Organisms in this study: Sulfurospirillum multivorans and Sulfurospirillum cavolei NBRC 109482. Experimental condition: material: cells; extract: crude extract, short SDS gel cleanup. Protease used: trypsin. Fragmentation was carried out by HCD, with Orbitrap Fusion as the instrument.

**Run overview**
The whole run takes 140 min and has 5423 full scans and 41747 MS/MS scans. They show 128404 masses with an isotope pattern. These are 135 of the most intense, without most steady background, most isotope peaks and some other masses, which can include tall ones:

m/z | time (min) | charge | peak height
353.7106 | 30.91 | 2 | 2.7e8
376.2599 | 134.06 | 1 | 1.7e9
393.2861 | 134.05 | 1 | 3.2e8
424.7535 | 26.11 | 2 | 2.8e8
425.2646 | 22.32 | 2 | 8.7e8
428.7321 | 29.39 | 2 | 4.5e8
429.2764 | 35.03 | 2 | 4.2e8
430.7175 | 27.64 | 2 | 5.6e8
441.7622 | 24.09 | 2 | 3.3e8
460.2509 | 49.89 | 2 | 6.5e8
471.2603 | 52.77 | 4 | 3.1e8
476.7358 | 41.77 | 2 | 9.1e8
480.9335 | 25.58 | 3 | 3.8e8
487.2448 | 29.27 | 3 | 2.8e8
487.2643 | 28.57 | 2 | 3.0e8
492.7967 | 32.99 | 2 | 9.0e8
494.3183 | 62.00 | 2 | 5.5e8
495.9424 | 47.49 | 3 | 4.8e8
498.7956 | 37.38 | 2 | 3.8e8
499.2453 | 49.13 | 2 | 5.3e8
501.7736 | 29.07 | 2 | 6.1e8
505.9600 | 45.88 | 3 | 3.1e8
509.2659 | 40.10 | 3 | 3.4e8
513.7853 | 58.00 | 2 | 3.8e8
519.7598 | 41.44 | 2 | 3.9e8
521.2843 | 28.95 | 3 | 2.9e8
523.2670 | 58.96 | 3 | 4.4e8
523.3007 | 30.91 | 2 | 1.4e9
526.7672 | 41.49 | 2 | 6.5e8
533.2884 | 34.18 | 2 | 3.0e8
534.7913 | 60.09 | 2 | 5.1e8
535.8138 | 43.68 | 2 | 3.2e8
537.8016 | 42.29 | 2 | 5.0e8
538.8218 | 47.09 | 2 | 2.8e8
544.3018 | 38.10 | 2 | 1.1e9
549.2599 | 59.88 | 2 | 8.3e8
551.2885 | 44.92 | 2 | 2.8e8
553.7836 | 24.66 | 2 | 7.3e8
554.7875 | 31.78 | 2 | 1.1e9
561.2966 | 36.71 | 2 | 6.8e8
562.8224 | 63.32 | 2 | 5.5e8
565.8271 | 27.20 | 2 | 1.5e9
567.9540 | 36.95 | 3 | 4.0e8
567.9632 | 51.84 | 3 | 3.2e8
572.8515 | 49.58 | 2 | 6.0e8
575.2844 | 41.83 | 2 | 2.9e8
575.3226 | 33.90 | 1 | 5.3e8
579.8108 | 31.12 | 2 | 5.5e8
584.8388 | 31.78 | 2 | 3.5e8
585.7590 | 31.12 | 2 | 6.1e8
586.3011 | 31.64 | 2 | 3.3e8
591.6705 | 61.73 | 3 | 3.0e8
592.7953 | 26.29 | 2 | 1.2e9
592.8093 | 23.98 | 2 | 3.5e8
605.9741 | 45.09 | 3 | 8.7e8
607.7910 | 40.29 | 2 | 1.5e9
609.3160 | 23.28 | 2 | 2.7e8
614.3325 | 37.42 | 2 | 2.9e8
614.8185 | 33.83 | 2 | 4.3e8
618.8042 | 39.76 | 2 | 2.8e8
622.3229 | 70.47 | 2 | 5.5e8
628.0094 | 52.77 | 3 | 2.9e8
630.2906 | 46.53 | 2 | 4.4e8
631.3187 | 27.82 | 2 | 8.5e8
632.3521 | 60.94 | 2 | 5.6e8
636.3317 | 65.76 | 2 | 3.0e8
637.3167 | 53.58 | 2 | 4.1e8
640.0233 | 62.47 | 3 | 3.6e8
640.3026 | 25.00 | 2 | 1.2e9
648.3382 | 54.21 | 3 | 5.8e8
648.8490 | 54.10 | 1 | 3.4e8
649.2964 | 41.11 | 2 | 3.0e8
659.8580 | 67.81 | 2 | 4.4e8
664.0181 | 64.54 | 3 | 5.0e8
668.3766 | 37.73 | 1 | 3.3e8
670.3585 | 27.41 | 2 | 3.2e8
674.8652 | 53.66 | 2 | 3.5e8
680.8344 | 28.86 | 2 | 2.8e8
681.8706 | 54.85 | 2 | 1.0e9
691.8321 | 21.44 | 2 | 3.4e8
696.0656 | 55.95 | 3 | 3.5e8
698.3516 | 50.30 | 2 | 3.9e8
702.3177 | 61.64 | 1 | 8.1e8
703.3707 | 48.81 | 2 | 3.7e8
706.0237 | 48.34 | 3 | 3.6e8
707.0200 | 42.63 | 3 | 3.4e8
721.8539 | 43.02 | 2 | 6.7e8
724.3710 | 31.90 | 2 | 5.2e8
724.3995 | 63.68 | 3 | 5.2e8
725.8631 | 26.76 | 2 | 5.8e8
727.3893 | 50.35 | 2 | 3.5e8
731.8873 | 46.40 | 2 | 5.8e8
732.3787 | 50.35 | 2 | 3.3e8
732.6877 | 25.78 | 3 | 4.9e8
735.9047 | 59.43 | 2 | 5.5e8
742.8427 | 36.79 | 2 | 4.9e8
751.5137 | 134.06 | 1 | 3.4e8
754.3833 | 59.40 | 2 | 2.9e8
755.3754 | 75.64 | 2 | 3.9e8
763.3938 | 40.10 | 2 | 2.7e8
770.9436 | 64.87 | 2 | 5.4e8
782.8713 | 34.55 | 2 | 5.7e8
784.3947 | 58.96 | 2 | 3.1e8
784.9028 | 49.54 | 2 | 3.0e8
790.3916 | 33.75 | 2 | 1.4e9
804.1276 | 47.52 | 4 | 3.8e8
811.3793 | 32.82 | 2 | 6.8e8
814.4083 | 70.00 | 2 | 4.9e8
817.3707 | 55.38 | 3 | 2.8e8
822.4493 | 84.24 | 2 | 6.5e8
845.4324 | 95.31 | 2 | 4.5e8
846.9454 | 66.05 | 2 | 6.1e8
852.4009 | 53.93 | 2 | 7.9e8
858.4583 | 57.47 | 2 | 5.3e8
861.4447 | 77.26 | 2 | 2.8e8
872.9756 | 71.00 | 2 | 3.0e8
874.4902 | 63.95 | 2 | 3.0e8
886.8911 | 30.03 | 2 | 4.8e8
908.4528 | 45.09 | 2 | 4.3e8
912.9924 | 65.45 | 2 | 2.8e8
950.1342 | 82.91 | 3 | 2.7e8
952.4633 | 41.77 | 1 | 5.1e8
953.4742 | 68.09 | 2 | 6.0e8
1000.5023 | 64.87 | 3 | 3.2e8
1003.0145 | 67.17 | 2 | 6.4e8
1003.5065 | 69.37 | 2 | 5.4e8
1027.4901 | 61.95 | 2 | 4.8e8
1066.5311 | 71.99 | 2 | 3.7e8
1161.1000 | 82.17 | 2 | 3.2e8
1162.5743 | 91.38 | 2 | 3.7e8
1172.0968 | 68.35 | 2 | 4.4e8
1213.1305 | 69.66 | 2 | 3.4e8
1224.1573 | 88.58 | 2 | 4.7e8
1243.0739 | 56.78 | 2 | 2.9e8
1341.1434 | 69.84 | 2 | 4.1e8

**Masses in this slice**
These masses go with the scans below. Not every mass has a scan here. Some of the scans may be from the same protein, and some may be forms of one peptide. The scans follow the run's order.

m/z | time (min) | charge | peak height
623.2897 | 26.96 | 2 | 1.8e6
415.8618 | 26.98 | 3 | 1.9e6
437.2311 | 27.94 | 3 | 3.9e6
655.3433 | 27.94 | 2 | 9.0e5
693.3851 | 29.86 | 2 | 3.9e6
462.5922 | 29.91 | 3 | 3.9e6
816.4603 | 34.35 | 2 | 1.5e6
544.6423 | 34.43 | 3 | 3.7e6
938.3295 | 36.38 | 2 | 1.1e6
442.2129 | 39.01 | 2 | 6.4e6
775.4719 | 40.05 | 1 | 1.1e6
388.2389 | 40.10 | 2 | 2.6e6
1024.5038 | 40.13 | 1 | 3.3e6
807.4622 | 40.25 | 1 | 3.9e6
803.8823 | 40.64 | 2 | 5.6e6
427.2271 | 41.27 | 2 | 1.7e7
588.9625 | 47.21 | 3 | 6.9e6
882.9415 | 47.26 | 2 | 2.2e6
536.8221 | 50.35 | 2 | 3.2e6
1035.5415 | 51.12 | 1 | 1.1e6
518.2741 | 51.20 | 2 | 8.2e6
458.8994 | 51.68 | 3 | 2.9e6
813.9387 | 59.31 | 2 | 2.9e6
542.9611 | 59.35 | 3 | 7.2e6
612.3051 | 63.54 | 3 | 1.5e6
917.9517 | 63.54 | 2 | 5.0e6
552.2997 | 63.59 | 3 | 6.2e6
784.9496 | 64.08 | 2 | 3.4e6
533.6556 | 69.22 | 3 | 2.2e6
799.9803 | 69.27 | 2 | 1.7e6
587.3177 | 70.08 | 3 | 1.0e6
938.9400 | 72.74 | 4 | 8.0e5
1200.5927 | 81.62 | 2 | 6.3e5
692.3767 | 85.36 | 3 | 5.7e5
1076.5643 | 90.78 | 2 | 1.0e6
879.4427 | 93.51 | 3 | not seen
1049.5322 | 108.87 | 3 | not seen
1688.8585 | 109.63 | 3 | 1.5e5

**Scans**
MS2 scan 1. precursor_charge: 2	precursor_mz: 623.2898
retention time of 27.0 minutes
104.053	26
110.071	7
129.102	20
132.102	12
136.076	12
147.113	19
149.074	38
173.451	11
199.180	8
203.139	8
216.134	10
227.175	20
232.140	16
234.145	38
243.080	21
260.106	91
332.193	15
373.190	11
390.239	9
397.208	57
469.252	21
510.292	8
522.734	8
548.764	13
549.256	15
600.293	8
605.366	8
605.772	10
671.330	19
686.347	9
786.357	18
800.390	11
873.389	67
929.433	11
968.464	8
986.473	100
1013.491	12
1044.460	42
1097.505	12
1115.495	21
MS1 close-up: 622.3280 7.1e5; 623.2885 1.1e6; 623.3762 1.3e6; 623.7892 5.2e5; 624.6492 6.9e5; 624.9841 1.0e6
Interpreted peaks: 147.113 [y1+ +K]; 332.193 [y3+ +GQ]; 469.252 [y4+ +H]; 600.293 [y5+ +M]; 671.330 [y6+ +A]; 786.357 [y7+ +D]; 873.389 [y8+ +S]; 986.473 [y9+ +L]; 260.106 [b2+ +MQ]; 373.190 [b3+ +L]; 129.102 [y1-H2O+]; 968.464 [y9-H2O+]; 1097.505 [y10-NH3+]; 548.764 [y10-H2O++]; 549.256 [y10-NH3++]; 243.080 [b2-NH3+]; 104.053 [imm. M]; 110.071 [imm. H]
Top hit: MQLSDAMHGQK
Confidence in the match: 99%
Source protein: Glycolate oxidase iron-sulfur subunit (SMUL_0537, A0AA86ALH9)
Probable second peptide in the scan: IRTGEENEDAI (2+), giving 132.102 [y1+]; 203.139 [y2+]; 686.347 [b6+]; 800.390 [b7+]; 929.433 [b8+]; 1044.460 [b9+]; 1115.495 [b10+]

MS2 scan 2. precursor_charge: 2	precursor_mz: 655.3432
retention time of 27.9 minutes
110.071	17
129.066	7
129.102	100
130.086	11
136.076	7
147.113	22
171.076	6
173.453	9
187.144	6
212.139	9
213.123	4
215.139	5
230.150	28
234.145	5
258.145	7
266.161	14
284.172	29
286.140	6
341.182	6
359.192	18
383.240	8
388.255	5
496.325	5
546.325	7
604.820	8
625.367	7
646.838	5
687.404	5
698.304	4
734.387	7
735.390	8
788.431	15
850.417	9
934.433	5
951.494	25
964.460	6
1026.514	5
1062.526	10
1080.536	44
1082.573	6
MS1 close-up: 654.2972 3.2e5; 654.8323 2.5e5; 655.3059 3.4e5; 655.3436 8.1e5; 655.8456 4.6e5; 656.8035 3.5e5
Interpreted peaks: 147.113 [y1+ +K]; 284.172 [y2+ +H]; 383.240 [y3+ +V]; 496.325 [y4+ +L]; 625.367 [y5+ +E]; 788.431 [y6+ +Y]; 951.494 [y7+ +Y]; 1080.536 [y8+ +E]; 604.820 [y9++ +K]; 230.150 [b2+ +TK]; 359.192 [b3+ +E]; 1026.514 [b8+]; 129.102 [y1-H2O+]; 130.086 [y1-NH3+]; 266.161 [y2-H2O+]; 1062.526 [y8-H2O+]; 212.139 [b2-H2O+]; 213.123 [b2-NH3+]; 341.182 [b3-H2O+]; 258.145 [internal KE]; 110.071 [imm. H]; 136.076 [imm. Y]
Top hit: TKEYYELVHK
Confidence in the match: 99%
Source protein: Lipopolysaccharide biosynthesis protein RfbH (rfbH, A0AA86AQ94)

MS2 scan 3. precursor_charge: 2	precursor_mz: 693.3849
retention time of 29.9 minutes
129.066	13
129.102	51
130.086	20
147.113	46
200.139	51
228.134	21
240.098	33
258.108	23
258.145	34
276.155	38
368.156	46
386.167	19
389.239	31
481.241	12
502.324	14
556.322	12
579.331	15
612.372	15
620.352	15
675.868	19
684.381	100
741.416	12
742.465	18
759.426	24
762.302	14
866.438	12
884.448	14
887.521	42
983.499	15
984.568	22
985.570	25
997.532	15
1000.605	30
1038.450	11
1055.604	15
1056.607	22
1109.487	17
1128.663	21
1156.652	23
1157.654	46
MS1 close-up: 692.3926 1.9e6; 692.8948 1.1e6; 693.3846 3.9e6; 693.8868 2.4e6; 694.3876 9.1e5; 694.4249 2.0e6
Interpreted peaks: 147.113 [y1+ +K]; 276.155 [y2+ +E]; 389.239 [y3+ +L]; 502.324 [y4+ +I]; 759.426 [y6+ +QE]; 887.521 [y7+ +K]; 1000.605 [y8+ +L]; 1128.663 [y9+ +Q]; 258.108 [b2+ +EQ]; 386.167 [b3+ +Q]; 884.448 [b7+]; 997.532 [b8+ +I]; 129.102 [y1-H2O+]; 130.086 [y1-NH3+]; 258.145 [y2-H2O+]; 741.416 [y6-H2O+]; 556.322 [y9-NH3++]; 620.352 [y10-NH3++]; 240.098 [b2-H2O+]; 368.156 [b3-H2O+]; 481.241 [b4-H2O+]; 866.438 [b7-H2O+]; 684.381 [precursor-H2O++]
Top hit: EQQLKQEILEK
Confidence in the match: 99%
Source protein: Lipopolysaccharide biosynthesis protein RfbH (rfbH, A0AA86AQ94)

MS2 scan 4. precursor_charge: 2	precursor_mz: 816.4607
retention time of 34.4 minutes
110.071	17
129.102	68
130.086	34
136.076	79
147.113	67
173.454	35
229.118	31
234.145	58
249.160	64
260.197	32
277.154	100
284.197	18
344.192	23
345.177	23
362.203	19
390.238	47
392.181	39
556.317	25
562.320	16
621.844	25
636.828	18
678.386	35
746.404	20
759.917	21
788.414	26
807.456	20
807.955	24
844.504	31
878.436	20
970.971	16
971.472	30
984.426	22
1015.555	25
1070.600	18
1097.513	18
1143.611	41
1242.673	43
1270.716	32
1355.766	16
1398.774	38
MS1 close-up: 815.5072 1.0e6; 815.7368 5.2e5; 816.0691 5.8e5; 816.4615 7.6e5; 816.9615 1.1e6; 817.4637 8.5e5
Interpreted peaks: 147.113 [y1+ +K]; 234.145 [y2+ +S]; 362.203 [y3+ +Q]; 562.320 [y5+ +TV]; 788.414 [y7+ +PE]; 1015.555 [y9+ +AR]; 1143.611 [y10+ +Q]; 1242.673 [y11+ +V]; 621.844 [y11++]; 1355.766 [y12+ +I]; 678.386 [y12++]; 759.917 [y13++ +Y]; 277.154 [b2+ +LY]; 390.238 [b3+ +I]; 844.504 [b7+]; 1070.600 [b9+ +PE]; 1270.716 [b11+ +TV]; 1398.774 [b12+ +Q]; 129.102 [y1-H2O+]; 130.086 [y1-NH3+]; 344.192 [y3-H2O+]; 345.177 [y3-NH3+]; 249.160 [a2+]; 807.456 [precursor-H2O++]; 136.076 [imm. Y]; 807.955 [precursor-H2O++ M+1]
Top hit: LYIVQARPETVQSK
Confidence in the match: 99%
Source protein: Phosphoenolpyruvate synthase (ppsA, A0AA86ALG4)

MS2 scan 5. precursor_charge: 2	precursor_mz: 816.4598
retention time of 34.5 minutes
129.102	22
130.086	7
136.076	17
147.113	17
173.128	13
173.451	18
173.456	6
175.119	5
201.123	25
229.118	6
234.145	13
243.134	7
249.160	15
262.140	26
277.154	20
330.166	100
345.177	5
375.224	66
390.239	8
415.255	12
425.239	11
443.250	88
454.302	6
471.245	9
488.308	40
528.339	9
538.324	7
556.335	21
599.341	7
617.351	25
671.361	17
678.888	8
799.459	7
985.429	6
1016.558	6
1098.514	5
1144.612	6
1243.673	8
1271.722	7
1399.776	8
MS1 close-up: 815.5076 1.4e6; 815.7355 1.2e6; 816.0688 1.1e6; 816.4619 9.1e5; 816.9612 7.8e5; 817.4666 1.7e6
The same precursor as scan 4 and at about the same time. The peaks in common include that scan's b2+, b3+, y1+ and y2+.
Interpreted peaks: 147.113 [y1+ +K]; 234.145 [y2+ +S]; 277.154 [b2+ +LY]; 390.239 [b3+ +I]; 129.102 [y1-H2O+]; 130.086 [y1-NH3+]; 345.177 [y3-NH3+]; 249.160 [a2+]; 136.076 [imm. Y]
Top hit: LYIVQARPETVQSK
Confidence in the match: 90%
Source protein: Phosphoenolpyruvate synthase (ppsA, A0AA86ALG4)

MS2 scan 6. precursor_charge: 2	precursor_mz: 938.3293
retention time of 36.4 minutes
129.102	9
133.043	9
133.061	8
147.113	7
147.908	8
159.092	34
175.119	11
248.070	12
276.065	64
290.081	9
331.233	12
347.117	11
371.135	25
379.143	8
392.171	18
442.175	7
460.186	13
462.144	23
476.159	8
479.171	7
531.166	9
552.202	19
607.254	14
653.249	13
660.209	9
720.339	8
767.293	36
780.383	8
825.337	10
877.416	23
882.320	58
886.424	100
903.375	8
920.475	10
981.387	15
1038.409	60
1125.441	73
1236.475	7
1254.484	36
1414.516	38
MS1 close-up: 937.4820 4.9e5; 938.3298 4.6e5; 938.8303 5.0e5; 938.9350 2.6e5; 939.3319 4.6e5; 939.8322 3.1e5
Interpreted peaks: 175.119 [y1+ +R]; 392.171 [y3+ +GC[Carbamidomethyl]]; 552.202 [y4+ +C[Carbamidomethyl]]; 653.249 [y5+ +T]; 767.293 [y6+ +N]; 882.320 [y7+ +D]; 981.387 [y8+ +V]; 1038.409 [y9+ +G]; 1125.441 [y10+ +S]; 1254.484 [y11+ +E]; 1414.516 [y12+ +C[Carbamidomethyl]]; 276.065 [b2+ +DC[Carbamidomethyl]]; 462.144 [b3+ +W]; 1236.475 [y11-H2O+]; 248.070 [a2+]; 290.081 [internal C[Carbamidomethyl]E]; 347.117 [internal C[Carbamidomethyl]W]; 476.159 [internal WC[Carbamidomethyl]E]; 133.043 [imm. C(cam)]; 159.092 [imm. W]
Top hit: DC[Carbamidomethyl]WC[Carbamidomethyl]ESGVDNTC[Carbamidomethyl]GC[Carbamidomethyl]R
Confidence in the match: 99%
Source protein: Lipopolysaccharide biosynthesis protein RfbH (rfbH, A0AA86AQ94)

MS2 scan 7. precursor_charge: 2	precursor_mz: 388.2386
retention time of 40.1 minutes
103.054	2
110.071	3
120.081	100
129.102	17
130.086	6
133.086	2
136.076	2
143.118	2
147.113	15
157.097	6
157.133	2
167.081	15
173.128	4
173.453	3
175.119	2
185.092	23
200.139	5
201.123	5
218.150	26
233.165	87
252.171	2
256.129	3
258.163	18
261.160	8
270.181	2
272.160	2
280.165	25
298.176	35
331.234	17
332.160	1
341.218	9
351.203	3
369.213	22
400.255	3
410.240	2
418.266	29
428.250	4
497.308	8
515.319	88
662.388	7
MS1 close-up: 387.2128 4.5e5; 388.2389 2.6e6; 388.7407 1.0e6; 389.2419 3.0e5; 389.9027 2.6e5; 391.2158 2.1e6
Interpreted peaks: 147.113 [y1+ +K]; 218.150 [y2+ +A]; 331.234 [y3+ +L]; 418.266 [y4+ +S]; 515.319 [y5+ +P]; 258.163 [y5++]; 662.388 [y6+ +F]; 261.160 [b2+ +LF]; 129.102 [y1-H2O+]; 130.086 [y1-NH3+]; 200.139 [y2-H2O+]; 201.123 [y2-NH3+]; 400.255 [y4-H2O+]; 497.308 [y5-H2O+]; 233.165 [a2+]; 157.097 [internal PS-CO]; 167.081 [internal PS-H2O]; 185.092 [internal PS]; 272.160 [internal SLA]; 280.165 [internal PSL-H2O]; 298.176 [internal PSL]; 332.160 [internal FPS]; 369.213 [internal PSLA]; 120.081 [imm. F]
Top hit: LFPSLAK
Confidence in the match: 99%
Source protein: Glycolate oxidase iron-sulfur subunit (SMUL_0537, A0AA86ALH9)

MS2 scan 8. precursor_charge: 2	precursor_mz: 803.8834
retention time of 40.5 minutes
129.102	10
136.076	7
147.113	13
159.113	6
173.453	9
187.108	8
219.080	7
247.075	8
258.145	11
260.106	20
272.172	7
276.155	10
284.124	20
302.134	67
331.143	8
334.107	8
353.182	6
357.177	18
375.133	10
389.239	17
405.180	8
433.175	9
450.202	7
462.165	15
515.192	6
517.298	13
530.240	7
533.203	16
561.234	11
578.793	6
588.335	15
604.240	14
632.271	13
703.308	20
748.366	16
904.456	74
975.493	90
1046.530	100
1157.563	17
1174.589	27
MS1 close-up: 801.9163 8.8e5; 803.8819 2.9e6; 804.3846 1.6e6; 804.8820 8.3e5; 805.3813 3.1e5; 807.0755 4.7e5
Interpreted peaks: 147.113 [y1+ +K]; 276.155 [y2+ +E]; 389.239 [y3+ +L]; 517.298 [y4+ +Q]; 588.335 [y5+ +A]; 748.366 [y6+ +C[Carbamidomethyl]]; 904.456 [y8+ +VG]; 975.493 [y9+ +A]; 1046.530 [y10+ +A]; 1174.589 [y11+ +Q]; 187.108 [b2+ +VS]; 302.134 [b3+ +D]; 433.175 [b4+ +M]; 561.234 [b5+ +Q]; 632.271 [b6+ +A]; 703.308 [b7+ +A]; 129.102 [y1-H2O+]; 258.145 [y2-H2O+]; 1157.563 [y11-NH3+]; 578.793 [y11-H2O++]; 284.124 [b3-H2O+]; 159.113 [a2+]; 405.180 [a4+]; 219.080 [internal DM-CO]; 247.075 [internal DM]; 260.106 [internal MQ]; 331.143 [internal MQA]; 334.107 [internal SDM]; 375.133 [internal DMQ]; 462.165 [internal SDMQ]
Top hit: VSDMQAAVGC[Carbamidomethyl]AQLEK
Confidence in the match: 98%
Source protein: Lipopolysaccharide biosynthesis protein RfbH (rfbH, A0AA86AQ94)

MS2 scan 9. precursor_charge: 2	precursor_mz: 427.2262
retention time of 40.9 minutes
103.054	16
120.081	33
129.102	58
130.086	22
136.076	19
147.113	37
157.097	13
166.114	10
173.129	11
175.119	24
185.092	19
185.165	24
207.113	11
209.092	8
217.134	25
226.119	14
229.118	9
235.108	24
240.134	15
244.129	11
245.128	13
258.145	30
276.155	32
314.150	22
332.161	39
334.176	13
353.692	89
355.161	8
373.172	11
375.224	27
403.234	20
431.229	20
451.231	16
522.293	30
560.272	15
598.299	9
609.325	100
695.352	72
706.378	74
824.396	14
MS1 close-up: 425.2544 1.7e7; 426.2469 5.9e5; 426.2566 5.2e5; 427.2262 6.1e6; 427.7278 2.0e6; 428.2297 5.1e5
Interpreted peaks: 147.113 [y1+ +K]; 276.155 [y2+ +E]; 375.224 [y3+ +V]; 522.293 [y4+ +F]; 609.325 [y5+ +S]; 706.378 [y6+ +P]; 353.692 [y6++]; 245.128 [b2+ +FP]; 332.161 [b3+ +S]; 129.102 [y1-H2O+]; 130.086 [y1-NH3+]; 258.145 [y2-H2O+]; 314.150 [b3-H2O+]; 217.134 [a2+]; 157.097 [internal PS-CO]; 185.092 [internal PS]; 207.113 [internal SF-CO]; 229.118 [internal VE]; 235.108 [internal SF]; 334.176 [internal SFV]; 431.229 [internal PSFV]; 560.272 [internal PSFVE]; 120.081 [imm. F]
Top hit: FPSFVEK
Confidence in the match: 99%
Source protein: Lipopolysaccharide biosynthesis protein RfbH (rfbH, A0AA86AQ94)

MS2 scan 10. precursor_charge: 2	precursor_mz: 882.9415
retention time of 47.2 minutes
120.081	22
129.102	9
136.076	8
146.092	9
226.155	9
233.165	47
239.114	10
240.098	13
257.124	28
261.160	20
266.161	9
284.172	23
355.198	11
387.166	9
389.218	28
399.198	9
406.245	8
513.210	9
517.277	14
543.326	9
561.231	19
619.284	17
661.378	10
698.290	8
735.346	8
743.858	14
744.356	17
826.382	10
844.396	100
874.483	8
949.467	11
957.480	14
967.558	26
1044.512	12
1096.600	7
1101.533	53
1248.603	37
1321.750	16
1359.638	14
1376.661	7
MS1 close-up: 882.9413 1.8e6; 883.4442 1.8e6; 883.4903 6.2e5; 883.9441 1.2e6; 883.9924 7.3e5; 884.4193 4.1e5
Interpreted peaks: 284.172 [y2+ +HK]; 399.198 [y3+ +D]; 619.284 [y5+ +GY]; 844.396 [y7+ +PQ]; 957.480 [y8+ +L]; 1044.512 [y9+ +S]; 1101.533 [y10+ +G]; 1248.603 [y11+ +F]; 1376.661 [y12+ +Q]; 261.160 [b2+ +FI]; 389.218 [b3+ +Q]; 517.277 [b4+ +Q]; 129.102 [y1-H2O+]; 266.161 [y2-H2O+]; 826.382 [y7-H2O+]; 1359.638 [y12-NH3+]; 743.858 [y13-H2O++]; 744.356 [y13-NH3++]; 233.165 [a2+]; 257.124 [internal QQ]; 355.198 [internal GSLP]; 561.231 [internal PQGYD]; 698.290 [internal PQGYDH]; 120.081 [imm. F]; 136.076 [imm. Y]
Top hit: FIQQFGSLPQGYDHK
Confidence in the match: 99%
Source protein: Lipopolysaccharide biosynthesis protein RfbH (rfbH, A0AA86AQ94)
Probable second peptide in the scan: TLETPKEPIVDASLPR (2+), giving 543.326 [y5+]; 967.558 [y9+]; 1096.600 [y10+]; 1321.750 [y12+]

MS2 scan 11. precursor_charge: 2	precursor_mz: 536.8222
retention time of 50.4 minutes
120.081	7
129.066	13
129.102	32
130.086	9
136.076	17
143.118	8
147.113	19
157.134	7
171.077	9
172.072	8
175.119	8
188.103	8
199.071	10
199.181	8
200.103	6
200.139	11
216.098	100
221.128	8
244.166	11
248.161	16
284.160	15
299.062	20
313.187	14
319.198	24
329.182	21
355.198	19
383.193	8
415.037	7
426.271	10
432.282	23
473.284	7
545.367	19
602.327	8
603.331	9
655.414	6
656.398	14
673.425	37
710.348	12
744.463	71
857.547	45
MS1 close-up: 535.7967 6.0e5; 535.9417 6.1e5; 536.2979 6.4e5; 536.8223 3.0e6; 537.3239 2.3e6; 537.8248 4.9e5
Interpreted peaks: 147.113 [y1+ +K]; 248.161 [y2+ +T]; 319.198 [y3+ +A]; 432.282 [y4+ +L]; 545.367 [y5+ +I]; 673.425 [y6+ +Q]; 744.463 [y7+ +A]; 857.547 [y8+ +L]; 216.098 [b2+ +TN]; 329.182 [b3+ +L]; 129.102 [y1-H2O+]; 130.086 [y1-NH3+]; 655.414 [y6-H2O+]; 656.398 [y6-NH3+]; 199.071 [b2-NH3+]; 383.193 [b4-NH3+]; 188.103 [a2+]; 200.103 [internal AQ]; 313.187 [internal LAQ]; 426.271 [internal LAQI]
Top hit: TNLAQILATK
Confidence in the match: 99%
Source protein: Glycolate oxidase iron-sulfur subunit (SMUL_0537, A0AA86ALH9)

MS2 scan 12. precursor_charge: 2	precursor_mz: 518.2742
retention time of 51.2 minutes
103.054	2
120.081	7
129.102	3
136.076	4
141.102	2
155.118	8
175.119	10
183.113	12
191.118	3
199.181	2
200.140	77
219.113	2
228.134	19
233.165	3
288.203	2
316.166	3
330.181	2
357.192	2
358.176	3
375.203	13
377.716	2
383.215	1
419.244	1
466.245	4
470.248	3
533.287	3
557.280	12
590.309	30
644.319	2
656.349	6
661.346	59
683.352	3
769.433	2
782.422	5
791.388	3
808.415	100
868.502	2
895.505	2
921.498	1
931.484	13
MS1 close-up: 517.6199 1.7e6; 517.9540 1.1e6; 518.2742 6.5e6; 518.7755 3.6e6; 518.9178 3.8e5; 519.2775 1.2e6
Interpreted peaks: 175.119 [y1+ +R]; 288.203 [y2+ +L]; 419.244 [y3+ +M]; 533.287 [y4+ +N]; 590.309 [y5+ +G]; 661.346 [y6+ +A]; 808.415 [y7+ +F]; 921.498 [y8+ +L]; 228.134 [b2+ +NL]; 375.203 [b3+ +F]; 644.319 [y6-NH3+]; 791.388 [y7-NH3+]; 357.192 [b3-H2O+]; 358.176 [b3-NH3+]; 200.140 [a2+]; 191.118 [internal FA-CO]; 219.113 [internal FA]; 120.081 [imm. F]
Top hit: NLFAGNMLR
Confidence in the match: 99%
Source protein: Lipopolysaccharide biosynthesis protein RfbH (rfbH, A0AA86AQ94)
Probable second peptide in the scan: FGVLHEVIVSSAHR (3+), giving 383.215 [y3+]; 470.248 [y4+]; 557.280 [y5+]; 656.349 [y6+]; 683.352 [b6+]; 769.433 [y7+]; 782.422 [b7+]; 868.502 [y8+]; 895.505 [b8+]

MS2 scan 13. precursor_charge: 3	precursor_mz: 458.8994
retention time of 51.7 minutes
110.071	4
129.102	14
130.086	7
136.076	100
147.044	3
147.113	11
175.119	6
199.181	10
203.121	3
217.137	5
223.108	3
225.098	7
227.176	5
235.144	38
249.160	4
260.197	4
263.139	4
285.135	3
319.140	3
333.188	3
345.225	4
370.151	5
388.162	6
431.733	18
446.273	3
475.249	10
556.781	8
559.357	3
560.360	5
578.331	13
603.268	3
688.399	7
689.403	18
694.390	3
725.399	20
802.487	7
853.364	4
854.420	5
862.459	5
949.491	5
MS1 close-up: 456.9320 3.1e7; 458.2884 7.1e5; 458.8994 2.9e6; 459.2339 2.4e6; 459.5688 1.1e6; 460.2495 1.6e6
Interpreted peaks: 147.113 [y1+ +K]; 260.197 [y2+ +L]; 578.331 [y5+ +GFN]; 725.399 [y6+ +F]; 862.459 [y7+ +H]; 431.733 [y7++]; 949.491 [y8+ +S]; 475.249 [y8++]; 556.781 [y9++ +Y]; 263.139 [b2+ +YV]; 129.102 [y1-H2O+]; 130.086 [y1-NH3+]; 235.144 [a2+]; 225.098 [internal SH]; 285.135 [internal HF]; 319.140 [internal GFN]; 370.151 [internal YSH-H2O]; 388.162 [internal YSH]; 110.071 [imm. H]; 136.076 [imm. Y]
Top hit: YVYSHFGFNLK
Confidence in the match: 99%
Source protein: Lipopolysaccharide biosynthesis protein RfbH (rfbH, A0AA86AQ94)

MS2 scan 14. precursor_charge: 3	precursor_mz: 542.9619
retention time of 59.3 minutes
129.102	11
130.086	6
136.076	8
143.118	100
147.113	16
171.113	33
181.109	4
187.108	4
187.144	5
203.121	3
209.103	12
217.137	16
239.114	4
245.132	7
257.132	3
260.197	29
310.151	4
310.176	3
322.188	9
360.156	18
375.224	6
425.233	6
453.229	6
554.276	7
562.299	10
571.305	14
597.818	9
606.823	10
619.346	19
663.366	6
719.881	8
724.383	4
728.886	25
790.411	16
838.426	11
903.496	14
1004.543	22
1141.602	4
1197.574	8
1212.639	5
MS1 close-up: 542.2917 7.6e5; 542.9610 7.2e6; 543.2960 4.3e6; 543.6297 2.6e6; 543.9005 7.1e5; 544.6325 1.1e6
Interpreted peaks: 147.113 [y1+ +K]; 260.197 [y2+ +I]; 375.224 [y3+ +D]; 619.346 [y5+ +PF]; 310.176 [y5++]; 790.411 [y7+ +GN]; 903.496 [y8+ +L]; 1004.543 [y9+ +T]; 1141.602 [y10+ +H]; 571.305 [y10++]; 1212.639 [y11+ +A]; 606.823 [y11++]; 663.366 [y12++ +I]; 728.886 [y13++ +M]; 171.113 [b2+ +AV]; 724.383 [b7+]; 129.102 [y1-H2O+]; 130.086 [y1-NH3+]; 562.299 [y10-H2O++]; 597.818 [y11-H2O++]; 719.881 [y13-H2O++]; 143.118 [a2+]; 181.109 [internal AH-CO]; 209.103 [internal AH]; 217.137 [internal MI-CO]; 239.114 [internal HT]; 245.132 [internal MI]; 310.151 [internal AHT]; 322.188 [internal IAH]; 360.156 [internal PFD]; 453.229 [internal MIAH]
Top hit: AVMIAHTLGNPFDIK
Confidence in the match: 99%
Source protein: Lipopolysaccharide biosynthesis protein RfbH (rfbH, A0AA86AQ94)

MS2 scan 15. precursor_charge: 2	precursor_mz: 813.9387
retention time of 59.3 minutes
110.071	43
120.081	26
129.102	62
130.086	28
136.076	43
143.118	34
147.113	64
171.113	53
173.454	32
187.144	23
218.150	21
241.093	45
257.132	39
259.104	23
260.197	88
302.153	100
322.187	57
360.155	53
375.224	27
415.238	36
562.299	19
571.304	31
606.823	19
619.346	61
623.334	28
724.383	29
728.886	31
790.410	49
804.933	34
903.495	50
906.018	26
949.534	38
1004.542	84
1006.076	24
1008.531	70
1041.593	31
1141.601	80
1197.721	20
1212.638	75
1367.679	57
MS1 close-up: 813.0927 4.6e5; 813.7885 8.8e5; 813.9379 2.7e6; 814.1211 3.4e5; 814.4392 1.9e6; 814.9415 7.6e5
The same neutral mass as scan 14, in a different charge state and at about the same time. The peaks in common include scan 14's y7+, y8+, y9+, y10+, y10++, y11+, y11++ and y13++.
Interpreted peaks: 147.113 [y1+ +K]; 260.197 [y2+ +I]; 375.224 [y3+ +D]; 619.346 [y5+ +PF]; 790.410 [y7+ +GN]; 903.495 [y8+ +L]; 1004.542 [y9+ +T]; 1141.601 [y10+ +H]; 571.304 [y10++]; 1212.638 [y11+ +A]; 606.823 [y11++]; 728.886 [y13++ +MI]; 171.113 [b2+ +AV]; 302.153 [b3+ +M]; 415.238 [b4+ +I]; 623.334 [b6+ +AH]; 724.383 [b7+ +T]; 1008.531 [b10+ +LGN]; 1367.679 [b13+ +PFD]; 129.102 [y1-H2O+]; 130.086 [y1-NH3+]; 562.299 [y10-H2O++]; 143.118 [a2+]; 804.933 [precursor-H2O++]; 322.187 [internal IAH]; 360.155 [internal PFD]; 110.071 [imm. H]; 120.081 [imm. F]
Top hit: AVMIAHTLGNPFDIK
Confidence in the match: 99%
Source protein: Lipopolysaccharide biosynthesis protein RfbH (rfbH, A0AA86AQ94)

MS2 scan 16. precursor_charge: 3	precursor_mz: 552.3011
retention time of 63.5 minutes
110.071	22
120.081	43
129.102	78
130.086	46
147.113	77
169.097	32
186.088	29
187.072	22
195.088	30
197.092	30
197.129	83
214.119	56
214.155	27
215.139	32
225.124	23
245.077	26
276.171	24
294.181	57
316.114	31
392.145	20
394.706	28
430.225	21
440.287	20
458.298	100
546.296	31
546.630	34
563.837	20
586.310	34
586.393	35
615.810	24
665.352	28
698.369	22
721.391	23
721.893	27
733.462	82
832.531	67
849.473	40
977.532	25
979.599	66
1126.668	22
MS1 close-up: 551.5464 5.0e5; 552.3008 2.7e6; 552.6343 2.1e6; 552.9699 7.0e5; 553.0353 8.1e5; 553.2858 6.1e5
Interpreted peaks: 147.113 [y1+ +K]; 458.298 [y4+ +PTL]; 586.393 [y5+ +K]; 733.462 [y6+ +F]; 832.531 [y7+ +V]; 979.599 [y8+ +F]; 1126.668 [y9+ +F]; 563.837 [y9++]; 721.391 [y12++ +ADE]; 214.119 [b2+ +VN]; 129.102 [y1-H2O+]; 130.086 [y1-NH3+]; 440.287 [y4-H2O+]; 197.092 [b2-NH3+]; 546.296 [precursor-H2O+++]; 546.630 [precursor-NH3+++]; 186.088 [internal NA]; 187.072 [internal AD]; 197.129 [internal TL-H2O]; 215.139 [internal TL]; 245.077 [internal DE]; 276.171 [internal FK]; 316.114 [internal ADE]; 392.145 [internal DEF]; 120.081 [imm. F]; 721.893 [y12++ M+1]
Top hit: VNADEFFVFKPTLK
Confidence in the match: 99%
Source protein: Phosphoenolpyruvate synthase (ppsA, A0AA86ALG4)

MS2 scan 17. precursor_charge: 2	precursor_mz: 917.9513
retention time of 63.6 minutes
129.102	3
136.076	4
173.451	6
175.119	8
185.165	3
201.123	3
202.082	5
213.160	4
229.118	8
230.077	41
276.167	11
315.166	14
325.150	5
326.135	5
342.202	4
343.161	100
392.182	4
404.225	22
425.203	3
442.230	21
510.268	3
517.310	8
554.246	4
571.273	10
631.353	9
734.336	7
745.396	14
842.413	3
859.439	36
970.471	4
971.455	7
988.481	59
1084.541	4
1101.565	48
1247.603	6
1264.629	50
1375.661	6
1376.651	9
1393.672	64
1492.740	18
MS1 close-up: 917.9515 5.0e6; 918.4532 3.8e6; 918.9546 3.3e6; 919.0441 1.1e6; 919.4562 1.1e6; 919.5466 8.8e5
Interpreted peaks: 175.119 [y1+ +R]; 276.167 [y2+ +T]; 404.225 [y3+ +Q]; 517.310 [y4+ +I]; 631.353 [y5+ +N]; 745.396 [y6+ +N]; 859.439 [y7+ +N]; 988.481 [y8+ +E]; 1101.565 [y9+ +L]; 1264.629 [y10+ +Y]; 1393.672 [y11+ +E]; 1492.740 [y12+ +V]; 230.077 [b2+ +ND]; 343.161 [b3+ +L]; 442.230 [b4+ +V]; 571.273 [b5+ +E]; 734.336 [b6+ +Y]; 842.413 [y7-NH3+]; 970.471 [y8-H2O+]; 971.455 [y8-NH3+]; 1084.541 [y9-NH3+]; 1247.603 [y10-NH3+]; 1375.661 [y11-H2O+]; 1376.651 [y11-NH3+]; 325.150 [b3-H2O+]; 326.135 [b3-NH3+]; 425.203 [b4-NH3+]; 554.246 [b5-NH3+]; 202.082 [a2+]; 315.166 [a3+]; 185.165 [internal LV-CO]; 201.123 [internal DL-CO]; 213.160 [internal LV]; 229.118 [internal DL]; 342.202 [internal LVE]; 392.182 [internal VEY]; 136.076 [imm. Y]
Top hit: NDLVEYLENNNIQTR
Confidence in the match: 99%
Source protein: Lipopolysaccharide biosynthesis protein RfbH (rfbH, A0AA86AQ94)

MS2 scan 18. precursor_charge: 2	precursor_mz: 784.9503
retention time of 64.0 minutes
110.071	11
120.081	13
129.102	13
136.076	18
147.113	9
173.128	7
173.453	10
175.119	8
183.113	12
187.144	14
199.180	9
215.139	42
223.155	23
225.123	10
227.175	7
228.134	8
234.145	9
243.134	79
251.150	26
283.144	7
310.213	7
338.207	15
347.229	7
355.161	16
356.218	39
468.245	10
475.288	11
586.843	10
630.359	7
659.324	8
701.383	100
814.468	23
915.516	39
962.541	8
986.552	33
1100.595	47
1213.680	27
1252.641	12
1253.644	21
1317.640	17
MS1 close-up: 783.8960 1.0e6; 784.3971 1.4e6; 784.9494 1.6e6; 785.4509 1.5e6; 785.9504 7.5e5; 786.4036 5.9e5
Interpreted peaks: 147.113 [y1+ +K]; 234.145 [y2+ +S]; 347.229 [y3+ +L]; 475.288 [y4+ +Q]; 701.383 [y6+ +PE]; 814.468 [y7+ +L]; 915.516 [y8+ +T]; 986.552 [y9+ +A]; 1100.595 [y10+ +N]; 1213.680 [y11+ +L]; 243.134 [b2+ +EL]; 356.218 [b3+ +I]; 129.102 [y1-H2O+]; 225.123 [b2-H2O+]; 338.207 [b3-H2O+]; 215.139 [a2+]; 199.180 [internal LI-CO]; 227.175 [internal LI]; 228.134 [internal LN]; 355.161 [internal PEQ]; 468.245 [internal LPEQ]
Top hit: ELILNATLPEQLSK
Confidence in the match: 99%
Source protein: Phosphoenolpyruvate synthase (ppsA, A0AA86ALG4)

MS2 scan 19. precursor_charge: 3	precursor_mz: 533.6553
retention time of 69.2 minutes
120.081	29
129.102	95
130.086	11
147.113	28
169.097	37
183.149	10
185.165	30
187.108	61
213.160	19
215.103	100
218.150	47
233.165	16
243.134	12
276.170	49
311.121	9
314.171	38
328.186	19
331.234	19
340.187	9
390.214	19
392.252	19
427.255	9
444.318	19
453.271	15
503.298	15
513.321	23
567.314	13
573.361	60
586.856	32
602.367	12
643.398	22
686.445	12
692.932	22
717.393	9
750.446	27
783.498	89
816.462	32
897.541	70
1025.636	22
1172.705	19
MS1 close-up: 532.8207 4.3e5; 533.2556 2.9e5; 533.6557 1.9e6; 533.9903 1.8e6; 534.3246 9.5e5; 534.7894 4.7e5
Interpreted peaks: 147.113 [y1+ +K]; 218.150 [y2+ +A]; 331.234 [y3+ +I]; 444.318 [y4+ +L]; 573.361 [y5+ +E]; 686.445 [y6+ +I]; 783.498 [y7+ +P]; 392.252 [y7++]; 897.541 [y8+ +N]; 1025.636 [y9+ +K]; 513.321 [y9++]; 1172.705 [y10+ +F]; 586.856 [y10++]; 643.398 [y11++ +I]; 692.932 [y12++ +V]; 750.446 [y13++ +D]; 215.103 [b2+ +VD]; 314.171 [b3+ +V]; 427.255 [b4+ +I]; 816.462 [b7+ +FKN]; 129.102 [y1-H2O+]; 130.086 [y1-NH3+]; 187.108 [a2+]; 185.165 [internal VI-CO]; 213.160 [internal VI]; 243.134 [internal IE]; 276.170 [internal FK]; 328.186 [internal DVI]; 340.187 [internal PIE]; 390.214 [internal FKN]; 453.271 [internal PIEL]; 503.298 [internal IFKN]; 120.081 [imm. F]
Top hit: VDVIFKNPIELIAK
Confidence in the match: 99%
Source protein: Glycolate oxidase iron-sulfur subunit (SMUL_0537, A0AA86ALH9)

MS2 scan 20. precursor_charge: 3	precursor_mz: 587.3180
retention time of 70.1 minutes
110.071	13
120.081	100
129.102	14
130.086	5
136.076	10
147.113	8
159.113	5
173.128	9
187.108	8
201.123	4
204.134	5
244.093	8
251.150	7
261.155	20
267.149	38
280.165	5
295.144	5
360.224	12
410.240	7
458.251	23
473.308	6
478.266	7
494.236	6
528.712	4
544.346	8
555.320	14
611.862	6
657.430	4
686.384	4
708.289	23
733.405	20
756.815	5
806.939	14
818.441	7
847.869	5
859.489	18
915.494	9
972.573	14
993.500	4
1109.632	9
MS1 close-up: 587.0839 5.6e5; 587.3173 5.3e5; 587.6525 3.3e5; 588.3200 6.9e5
Interpreted peaks: 147.113 [y1+ +K]; 204.134 [y2+ +G]; 261.155 [y3+ +G]; 360.224 [y4+ +V]; 473.308 [y5+ +L]; 544.346 [y6+ +A]; 657.430 [y7+ +I]; 859.489 [y9+ +SD]; 972.573 [y10+ +L]; 1109.632 [y11+ +H]; 555.320 [y11++]; 611.862 [y12++ +L]; 733.405 [y14++ +NE]; 806.939 [y15++ +F]; 295.144 [b2+ +FF]; 129.102 [y1-H2O+]; 130.086 [y1-NH3+]; 187.108 [y2-NH3+]; 267.149 [a2+]; 173.128 [internal LS-CO]; 201.123 [internal LS]; 244.093 [internal NE]; 251.150 [internal LH]; 494.236 [internal NELH]; 110.071 [imm. H]; 120.081 [imm. F]
Top hit: FFNELHLSDIALVGGK
Confidence in the match: 99%
Source protein: Phosphoenolpyruvate synthase (ppsA, A0AA86ALG4)

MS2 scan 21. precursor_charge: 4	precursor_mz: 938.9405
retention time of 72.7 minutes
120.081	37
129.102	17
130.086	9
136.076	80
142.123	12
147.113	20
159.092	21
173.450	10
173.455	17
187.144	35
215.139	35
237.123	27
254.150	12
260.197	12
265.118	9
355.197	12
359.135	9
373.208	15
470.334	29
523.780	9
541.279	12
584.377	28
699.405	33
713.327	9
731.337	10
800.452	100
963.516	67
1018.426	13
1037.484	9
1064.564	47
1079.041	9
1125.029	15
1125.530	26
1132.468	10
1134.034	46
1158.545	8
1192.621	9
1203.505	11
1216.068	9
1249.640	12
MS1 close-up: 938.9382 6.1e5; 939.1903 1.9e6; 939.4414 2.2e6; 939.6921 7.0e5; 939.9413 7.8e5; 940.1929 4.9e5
Interpreted peaks: 147.113 [y1+ +K]; 260.197 [y2+ +L]; 187.144 [y3++ +L]; 470.334 [y4+ +P]; 584.377 [y5+ +N]; 699.405 [y6+ +D]; 800.452 [y7+ +T]; 963.516 [y8+ +Y]; 1064.564 [y9+ +T]; 1192.621 [y11+ +GA]; 1249.640 [y12+ +G]; 1134.034 [y21++]; 215.139 [b2+ +LT]; 373.208 [b4+ +GT]; 731.337 [b7+ +WGD]; 129.102 [y1-H2O+]; 130.086 [y1-NH3+]; 523.780 [y9-H2O++]; 1125.029 [y21-H2O++]; 1125.530 [y21-NH3++]; 254.150 [b3-H2O+]; 355.197 [b4-H2O+]; 541.279 [b5-H2O+]; 713.327 [b7-H2O+]; 1158.545 [b12-H2O+]; 237.123 [internal TY-CO]; 265.118 [internal TY]; 359.135 [internal WGD]; 120.081 [imm. F]; 136.076 [imm. Y]; 159.092 [imm. W]
Top hit: LTGTWGDIGTSSFYPPHHMTMGEGGATYTDNPLLK
Confidence in the match: 90%
Source protein: Lipopolysaccharide biosynthesis protein RfbH (rfbH, A0AA86AQ94)

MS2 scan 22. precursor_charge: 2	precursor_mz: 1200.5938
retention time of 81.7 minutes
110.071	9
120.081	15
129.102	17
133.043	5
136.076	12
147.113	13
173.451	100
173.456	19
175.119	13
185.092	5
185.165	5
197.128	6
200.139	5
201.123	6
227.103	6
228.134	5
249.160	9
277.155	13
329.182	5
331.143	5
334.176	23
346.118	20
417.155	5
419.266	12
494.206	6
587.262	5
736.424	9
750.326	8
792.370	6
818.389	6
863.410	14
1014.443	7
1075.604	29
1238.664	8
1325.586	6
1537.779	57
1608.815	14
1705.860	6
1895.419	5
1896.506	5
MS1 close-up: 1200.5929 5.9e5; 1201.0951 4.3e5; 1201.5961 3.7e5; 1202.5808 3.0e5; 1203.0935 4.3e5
Interpreted peaks: 147.113 [y1+ +K]; 736.424 [y6+]; 1075.604 [y9+ +PEI]; 1238.664 [y10+ +Y]; 1537.779 [y13+ +PSD]; 1608.815 [y14+ +A]; 277.155 [b2+ +YI]; 334.176 [b3+ +G]; 792.370 [b7+]; 863.410 [b8+ +A]; 1325.586 [b12+]; 129.102 [y1-H2O+]; 249.160 [a2+]; 185.092 [internal PS]; 227.103 [internal PE]; 331.143 [internal GIC[Carbamidomethyl]]; 346.118 [internal C[Carbamidomethyl]GQ]; 417.155 [internal C[Carbamidomethyl]GQA]; 120.081 [imm. F]; 133.043 [imm. C(cam)]; 136.076 [imm. Y]
Top hit: YIGIC[Carbamidomethyl]GQAPSDYPEITEFLVK
Confidence in the match: 90%
Source protein: Phosphoenolpyruvate synthase (ppsA, A0AA86ALG4)

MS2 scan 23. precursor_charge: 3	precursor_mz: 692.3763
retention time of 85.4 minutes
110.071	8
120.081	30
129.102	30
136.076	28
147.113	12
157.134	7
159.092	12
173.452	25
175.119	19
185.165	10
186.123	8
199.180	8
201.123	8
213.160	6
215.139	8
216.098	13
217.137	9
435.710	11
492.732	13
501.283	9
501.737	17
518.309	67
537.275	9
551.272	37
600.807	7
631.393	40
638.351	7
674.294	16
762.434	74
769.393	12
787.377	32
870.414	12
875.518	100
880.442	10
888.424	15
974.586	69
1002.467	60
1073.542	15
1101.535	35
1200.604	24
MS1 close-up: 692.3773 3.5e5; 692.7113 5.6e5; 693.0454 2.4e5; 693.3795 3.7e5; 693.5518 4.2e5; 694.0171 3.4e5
Interpreted peaks: 175.119 [y1+ +R]; 518.309 [y4+ +PFV]; 631.393 [y5+ +L]; 762.434 [y6+ +M]; 875.518 [y7+ +I]; 974.586 [y8+ +V]; 674.294 [b6+]; 787.377 [b7+ +L]; 888.424 [b8+ +T]; 1002.467 [b9+ +N]; 501.737 [b9++]; 1101.535 [b10+ +V]; 551.272 [b10++]; 1200.604 [b11+ +V]; 600.807 [b11++]; 501.283 [y4-NH3+]; 120.081 [b2-NH3++]; 870.414 [b8-H2O+]; 435.710 [b8-H2O++]; 492.732 [b9-H2O++]; 1073.542 [a10+]; 185.165 [internal VI-CO]; 213.160 [internal VI]; 215.139 [internal LT]; 216.098 [internal TN]
Top hit: VRDDMGLTNVVIMLPFVR
Confidence in the match: 99%
Source protein: Phosphoenolpyruvate synthase (ppsA, A0AA86ALG4)

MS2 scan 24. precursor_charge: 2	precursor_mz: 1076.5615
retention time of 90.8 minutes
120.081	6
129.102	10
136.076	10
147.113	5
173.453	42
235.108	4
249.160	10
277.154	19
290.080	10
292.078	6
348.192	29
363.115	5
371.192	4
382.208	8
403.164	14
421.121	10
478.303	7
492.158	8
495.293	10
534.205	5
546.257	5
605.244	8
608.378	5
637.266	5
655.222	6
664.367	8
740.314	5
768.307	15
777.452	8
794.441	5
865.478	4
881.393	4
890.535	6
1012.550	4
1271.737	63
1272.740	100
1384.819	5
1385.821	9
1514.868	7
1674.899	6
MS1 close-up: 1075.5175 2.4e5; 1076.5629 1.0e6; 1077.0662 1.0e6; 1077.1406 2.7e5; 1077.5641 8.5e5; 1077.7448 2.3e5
Interpreted peaks: 147.113 [y1+ +K]; 478.303 [y4+ +AFL]; 664.367 [y6+ +AD]; 777.452 [y7+ +I]; 890.535 [y8+ +I]; 1271.737 [y12+]; 1384.819 [y13+ +I]; 277.154 [b2+ +IY]; 348.192 [b3+ +A]; 768.307 [b6+ +MC[Carbamidomethyl]E]; 881.393 [b7+ +I]; 129.102 [y1-H2O+]; 249.160 [a2+]; 740.314 [a6+]; 363.115 [internal AMC[Carbamidomethyl]]; 371.192 [internal IADA]; 382.208 [internal PANV]; 403.164 [internal C[Carbamidomethyl]EI]; 421.121 [internal MC[Carbamidomethyl]E]; 492.158 [internal AMC[Carbamidomethyl]E]; 495.293 [internal PANVI]; 534.205 [internal MC[Carbamidomethyl]EI]; 608.378 [internal PANVII]; 120.081 [imm. F]; 136.076 [imm. Y]; 1385.821 [y13+ M+1]
Top hit: IYAMC[Carbamidomethyl]EIPANVIIADAFLK
Confidence in the match: 99%
Source protein: Phosphoenolpyruvate synthase (ppsA, A0AA86ALG4)

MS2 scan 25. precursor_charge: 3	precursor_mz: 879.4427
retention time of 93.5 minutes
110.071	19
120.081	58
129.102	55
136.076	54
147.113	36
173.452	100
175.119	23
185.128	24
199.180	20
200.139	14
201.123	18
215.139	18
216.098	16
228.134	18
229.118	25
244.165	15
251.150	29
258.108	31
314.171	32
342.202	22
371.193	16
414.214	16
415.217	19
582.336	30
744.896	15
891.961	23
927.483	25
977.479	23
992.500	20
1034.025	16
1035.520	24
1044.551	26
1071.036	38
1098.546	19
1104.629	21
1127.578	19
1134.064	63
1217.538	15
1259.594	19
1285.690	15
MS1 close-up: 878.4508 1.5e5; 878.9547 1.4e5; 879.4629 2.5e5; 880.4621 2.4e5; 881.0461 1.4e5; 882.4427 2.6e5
Interpreted peaks: no assignments
Top hit: unidentified

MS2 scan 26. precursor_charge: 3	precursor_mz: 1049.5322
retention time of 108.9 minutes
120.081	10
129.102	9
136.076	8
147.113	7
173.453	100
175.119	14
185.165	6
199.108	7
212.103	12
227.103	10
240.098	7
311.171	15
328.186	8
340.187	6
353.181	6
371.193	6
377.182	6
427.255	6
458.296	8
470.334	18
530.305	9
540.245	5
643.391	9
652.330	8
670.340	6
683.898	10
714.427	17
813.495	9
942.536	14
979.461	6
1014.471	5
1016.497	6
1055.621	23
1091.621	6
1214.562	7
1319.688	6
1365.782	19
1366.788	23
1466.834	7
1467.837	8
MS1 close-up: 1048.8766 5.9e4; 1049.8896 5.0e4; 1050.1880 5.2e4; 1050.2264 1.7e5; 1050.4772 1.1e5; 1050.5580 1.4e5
Interpreted peaks: no assignments
Top hit: unassigned

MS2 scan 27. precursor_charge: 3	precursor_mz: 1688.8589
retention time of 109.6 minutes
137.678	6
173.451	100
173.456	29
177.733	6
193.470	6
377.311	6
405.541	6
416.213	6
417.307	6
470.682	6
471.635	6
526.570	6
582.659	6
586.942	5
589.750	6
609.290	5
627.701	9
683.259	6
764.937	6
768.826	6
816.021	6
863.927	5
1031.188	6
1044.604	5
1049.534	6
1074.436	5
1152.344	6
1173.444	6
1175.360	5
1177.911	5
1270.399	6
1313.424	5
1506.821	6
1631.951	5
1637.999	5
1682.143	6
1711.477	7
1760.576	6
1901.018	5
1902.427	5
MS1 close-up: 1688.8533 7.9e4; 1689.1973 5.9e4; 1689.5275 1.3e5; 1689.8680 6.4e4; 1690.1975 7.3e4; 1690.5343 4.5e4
Interpreted peaks: no assignments
Top hit: no peptide assigned

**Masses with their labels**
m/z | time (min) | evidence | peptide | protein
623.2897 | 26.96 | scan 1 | MQLSDAMHGQK | Glycolate oxidase iron-sulfur subunit (A0AA86ALH9)
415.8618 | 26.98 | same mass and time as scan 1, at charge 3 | MQLSDAMHGQK | Glycolate oxidase iron-sulfur subunit (A0AA86ALH9)
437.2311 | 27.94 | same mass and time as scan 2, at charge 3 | TKEYYELVHK | rfbH
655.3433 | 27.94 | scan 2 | TKEYYELVHK | rfbH
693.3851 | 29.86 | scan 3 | EQQLKQEILEK | rfbH
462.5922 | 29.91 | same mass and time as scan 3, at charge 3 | EQQLKQEILEK | rfbH
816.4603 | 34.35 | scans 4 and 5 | LYIVQARPETVQSK | ppsA
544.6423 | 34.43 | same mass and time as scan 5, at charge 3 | LYIVQARPETVQSK | ppsA
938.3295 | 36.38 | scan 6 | DC[Carbamidomethyl]WC[Carbamidomethyl]ESGVDNTC[Carbamidomethyl]GC[Carbamidomethyl]R | rfbH
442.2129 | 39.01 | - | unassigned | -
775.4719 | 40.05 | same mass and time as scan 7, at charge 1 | LFPSLAK | Glycolate oxidase iron-sulfur subunit (A0AA86ALH9)
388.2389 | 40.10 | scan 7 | LFPSLAK | Glycolate oxidase iron-sulfur subunit (A0AA86ALH9)
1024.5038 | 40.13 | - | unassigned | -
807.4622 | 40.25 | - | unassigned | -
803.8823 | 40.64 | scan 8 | VSDMQAAVGC[Carbamidomethyl]AQLEK | rfbH
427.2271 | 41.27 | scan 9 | FPSFVEK | rfbH
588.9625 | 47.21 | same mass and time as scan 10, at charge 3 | FIQQFGSLPQGYDHK | rfbH
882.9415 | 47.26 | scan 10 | FIQQFGSLPQGYDHK | rfbH
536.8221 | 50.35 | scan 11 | TNLAQILATK | Glycolate oxidase iron-sulfur subunit (A0AA86ALH9)
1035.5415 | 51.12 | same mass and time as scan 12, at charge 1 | NLFAGNMLR | rfbH
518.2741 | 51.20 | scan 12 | NLFAGNMLR | rfbH
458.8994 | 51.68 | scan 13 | YVYSHFGFNLK | rfbH
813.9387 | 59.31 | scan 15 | AVMIAHTLGNPFDIK | rfbH
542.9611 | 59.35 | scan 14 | AVMIAHTLGNPFDIK | rfbH
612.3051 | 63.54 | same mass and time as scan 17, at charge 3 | NDLVEYLENNNIQTR | rfbH
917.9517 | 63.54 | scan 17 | NDLVEYLENNNIQTR | rfbH
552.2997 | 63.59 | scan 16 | VNADEFFVFKPTLK | ppsA
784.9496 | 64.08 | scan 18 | ELILNATLPEQLSK | ppsA
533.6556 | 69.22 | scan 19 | VDVIFKNPIELIAK | Glycolate oxidase iron-sulfur subunit (A0AA86ALH9)
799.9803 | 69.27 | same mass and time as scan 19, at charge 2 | VDVIFKNPIELIAK | Glycolate oxidase iron-sulfur subunit (A0AA86ALH9)
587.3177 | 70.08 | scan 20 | FFNELHLSDIALVGGK | ppsA
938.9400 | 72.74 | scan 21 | LTGTWGDIGTSSFYPPHHMTMGEGGATYTDNPLLK | rfbH
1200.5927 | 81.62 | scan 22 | YIGIC[Carbamidomethyl]GQAPSDYPEITEFLVK | ppsA
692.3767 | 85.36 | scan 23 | VRDDMGLTNVVIMLPFVR | ppsA
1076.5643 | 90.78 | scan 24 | IYAMC[Carbamidomethyl]EIPANVIIADAFLK | ppsA
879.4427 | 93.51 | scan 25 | unassigned | -
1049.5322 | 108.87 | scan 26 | unassigned | -
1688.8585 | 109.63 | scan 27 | unassigned | -

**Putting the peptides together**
- Scans 1, 7, 11 and 19: 4 peptides of Glycolate oxidase iron-sulfur subunit (SMUL_0537, A0AA86ALH9). These scans cover residues 149-155, 294-303 and 391-415 of its 420 residues.
- Scans 2, 3, 6, 8, 9, 10, 12, 13, 14, 15, 17 and 21: 11 peptides of Lipopolysaccharide biosynthesis protein RfbH (rfbH, A0AA86AQ94). These scans cover residues 4-24, 165-179, 208-242, 254-316 and 363-386 of its 444 residues.
- Scans 4, 5, 16, 18, 20, 22, 23 and 24: 7 peptides of Phosphoenolpyruvate synthase (ppsA, A0AA86ALG4). These scans cover residues 6-21, 87-100, 232-245, 322-335, 630-647, 673-691 and 745-765 of its 793 residues.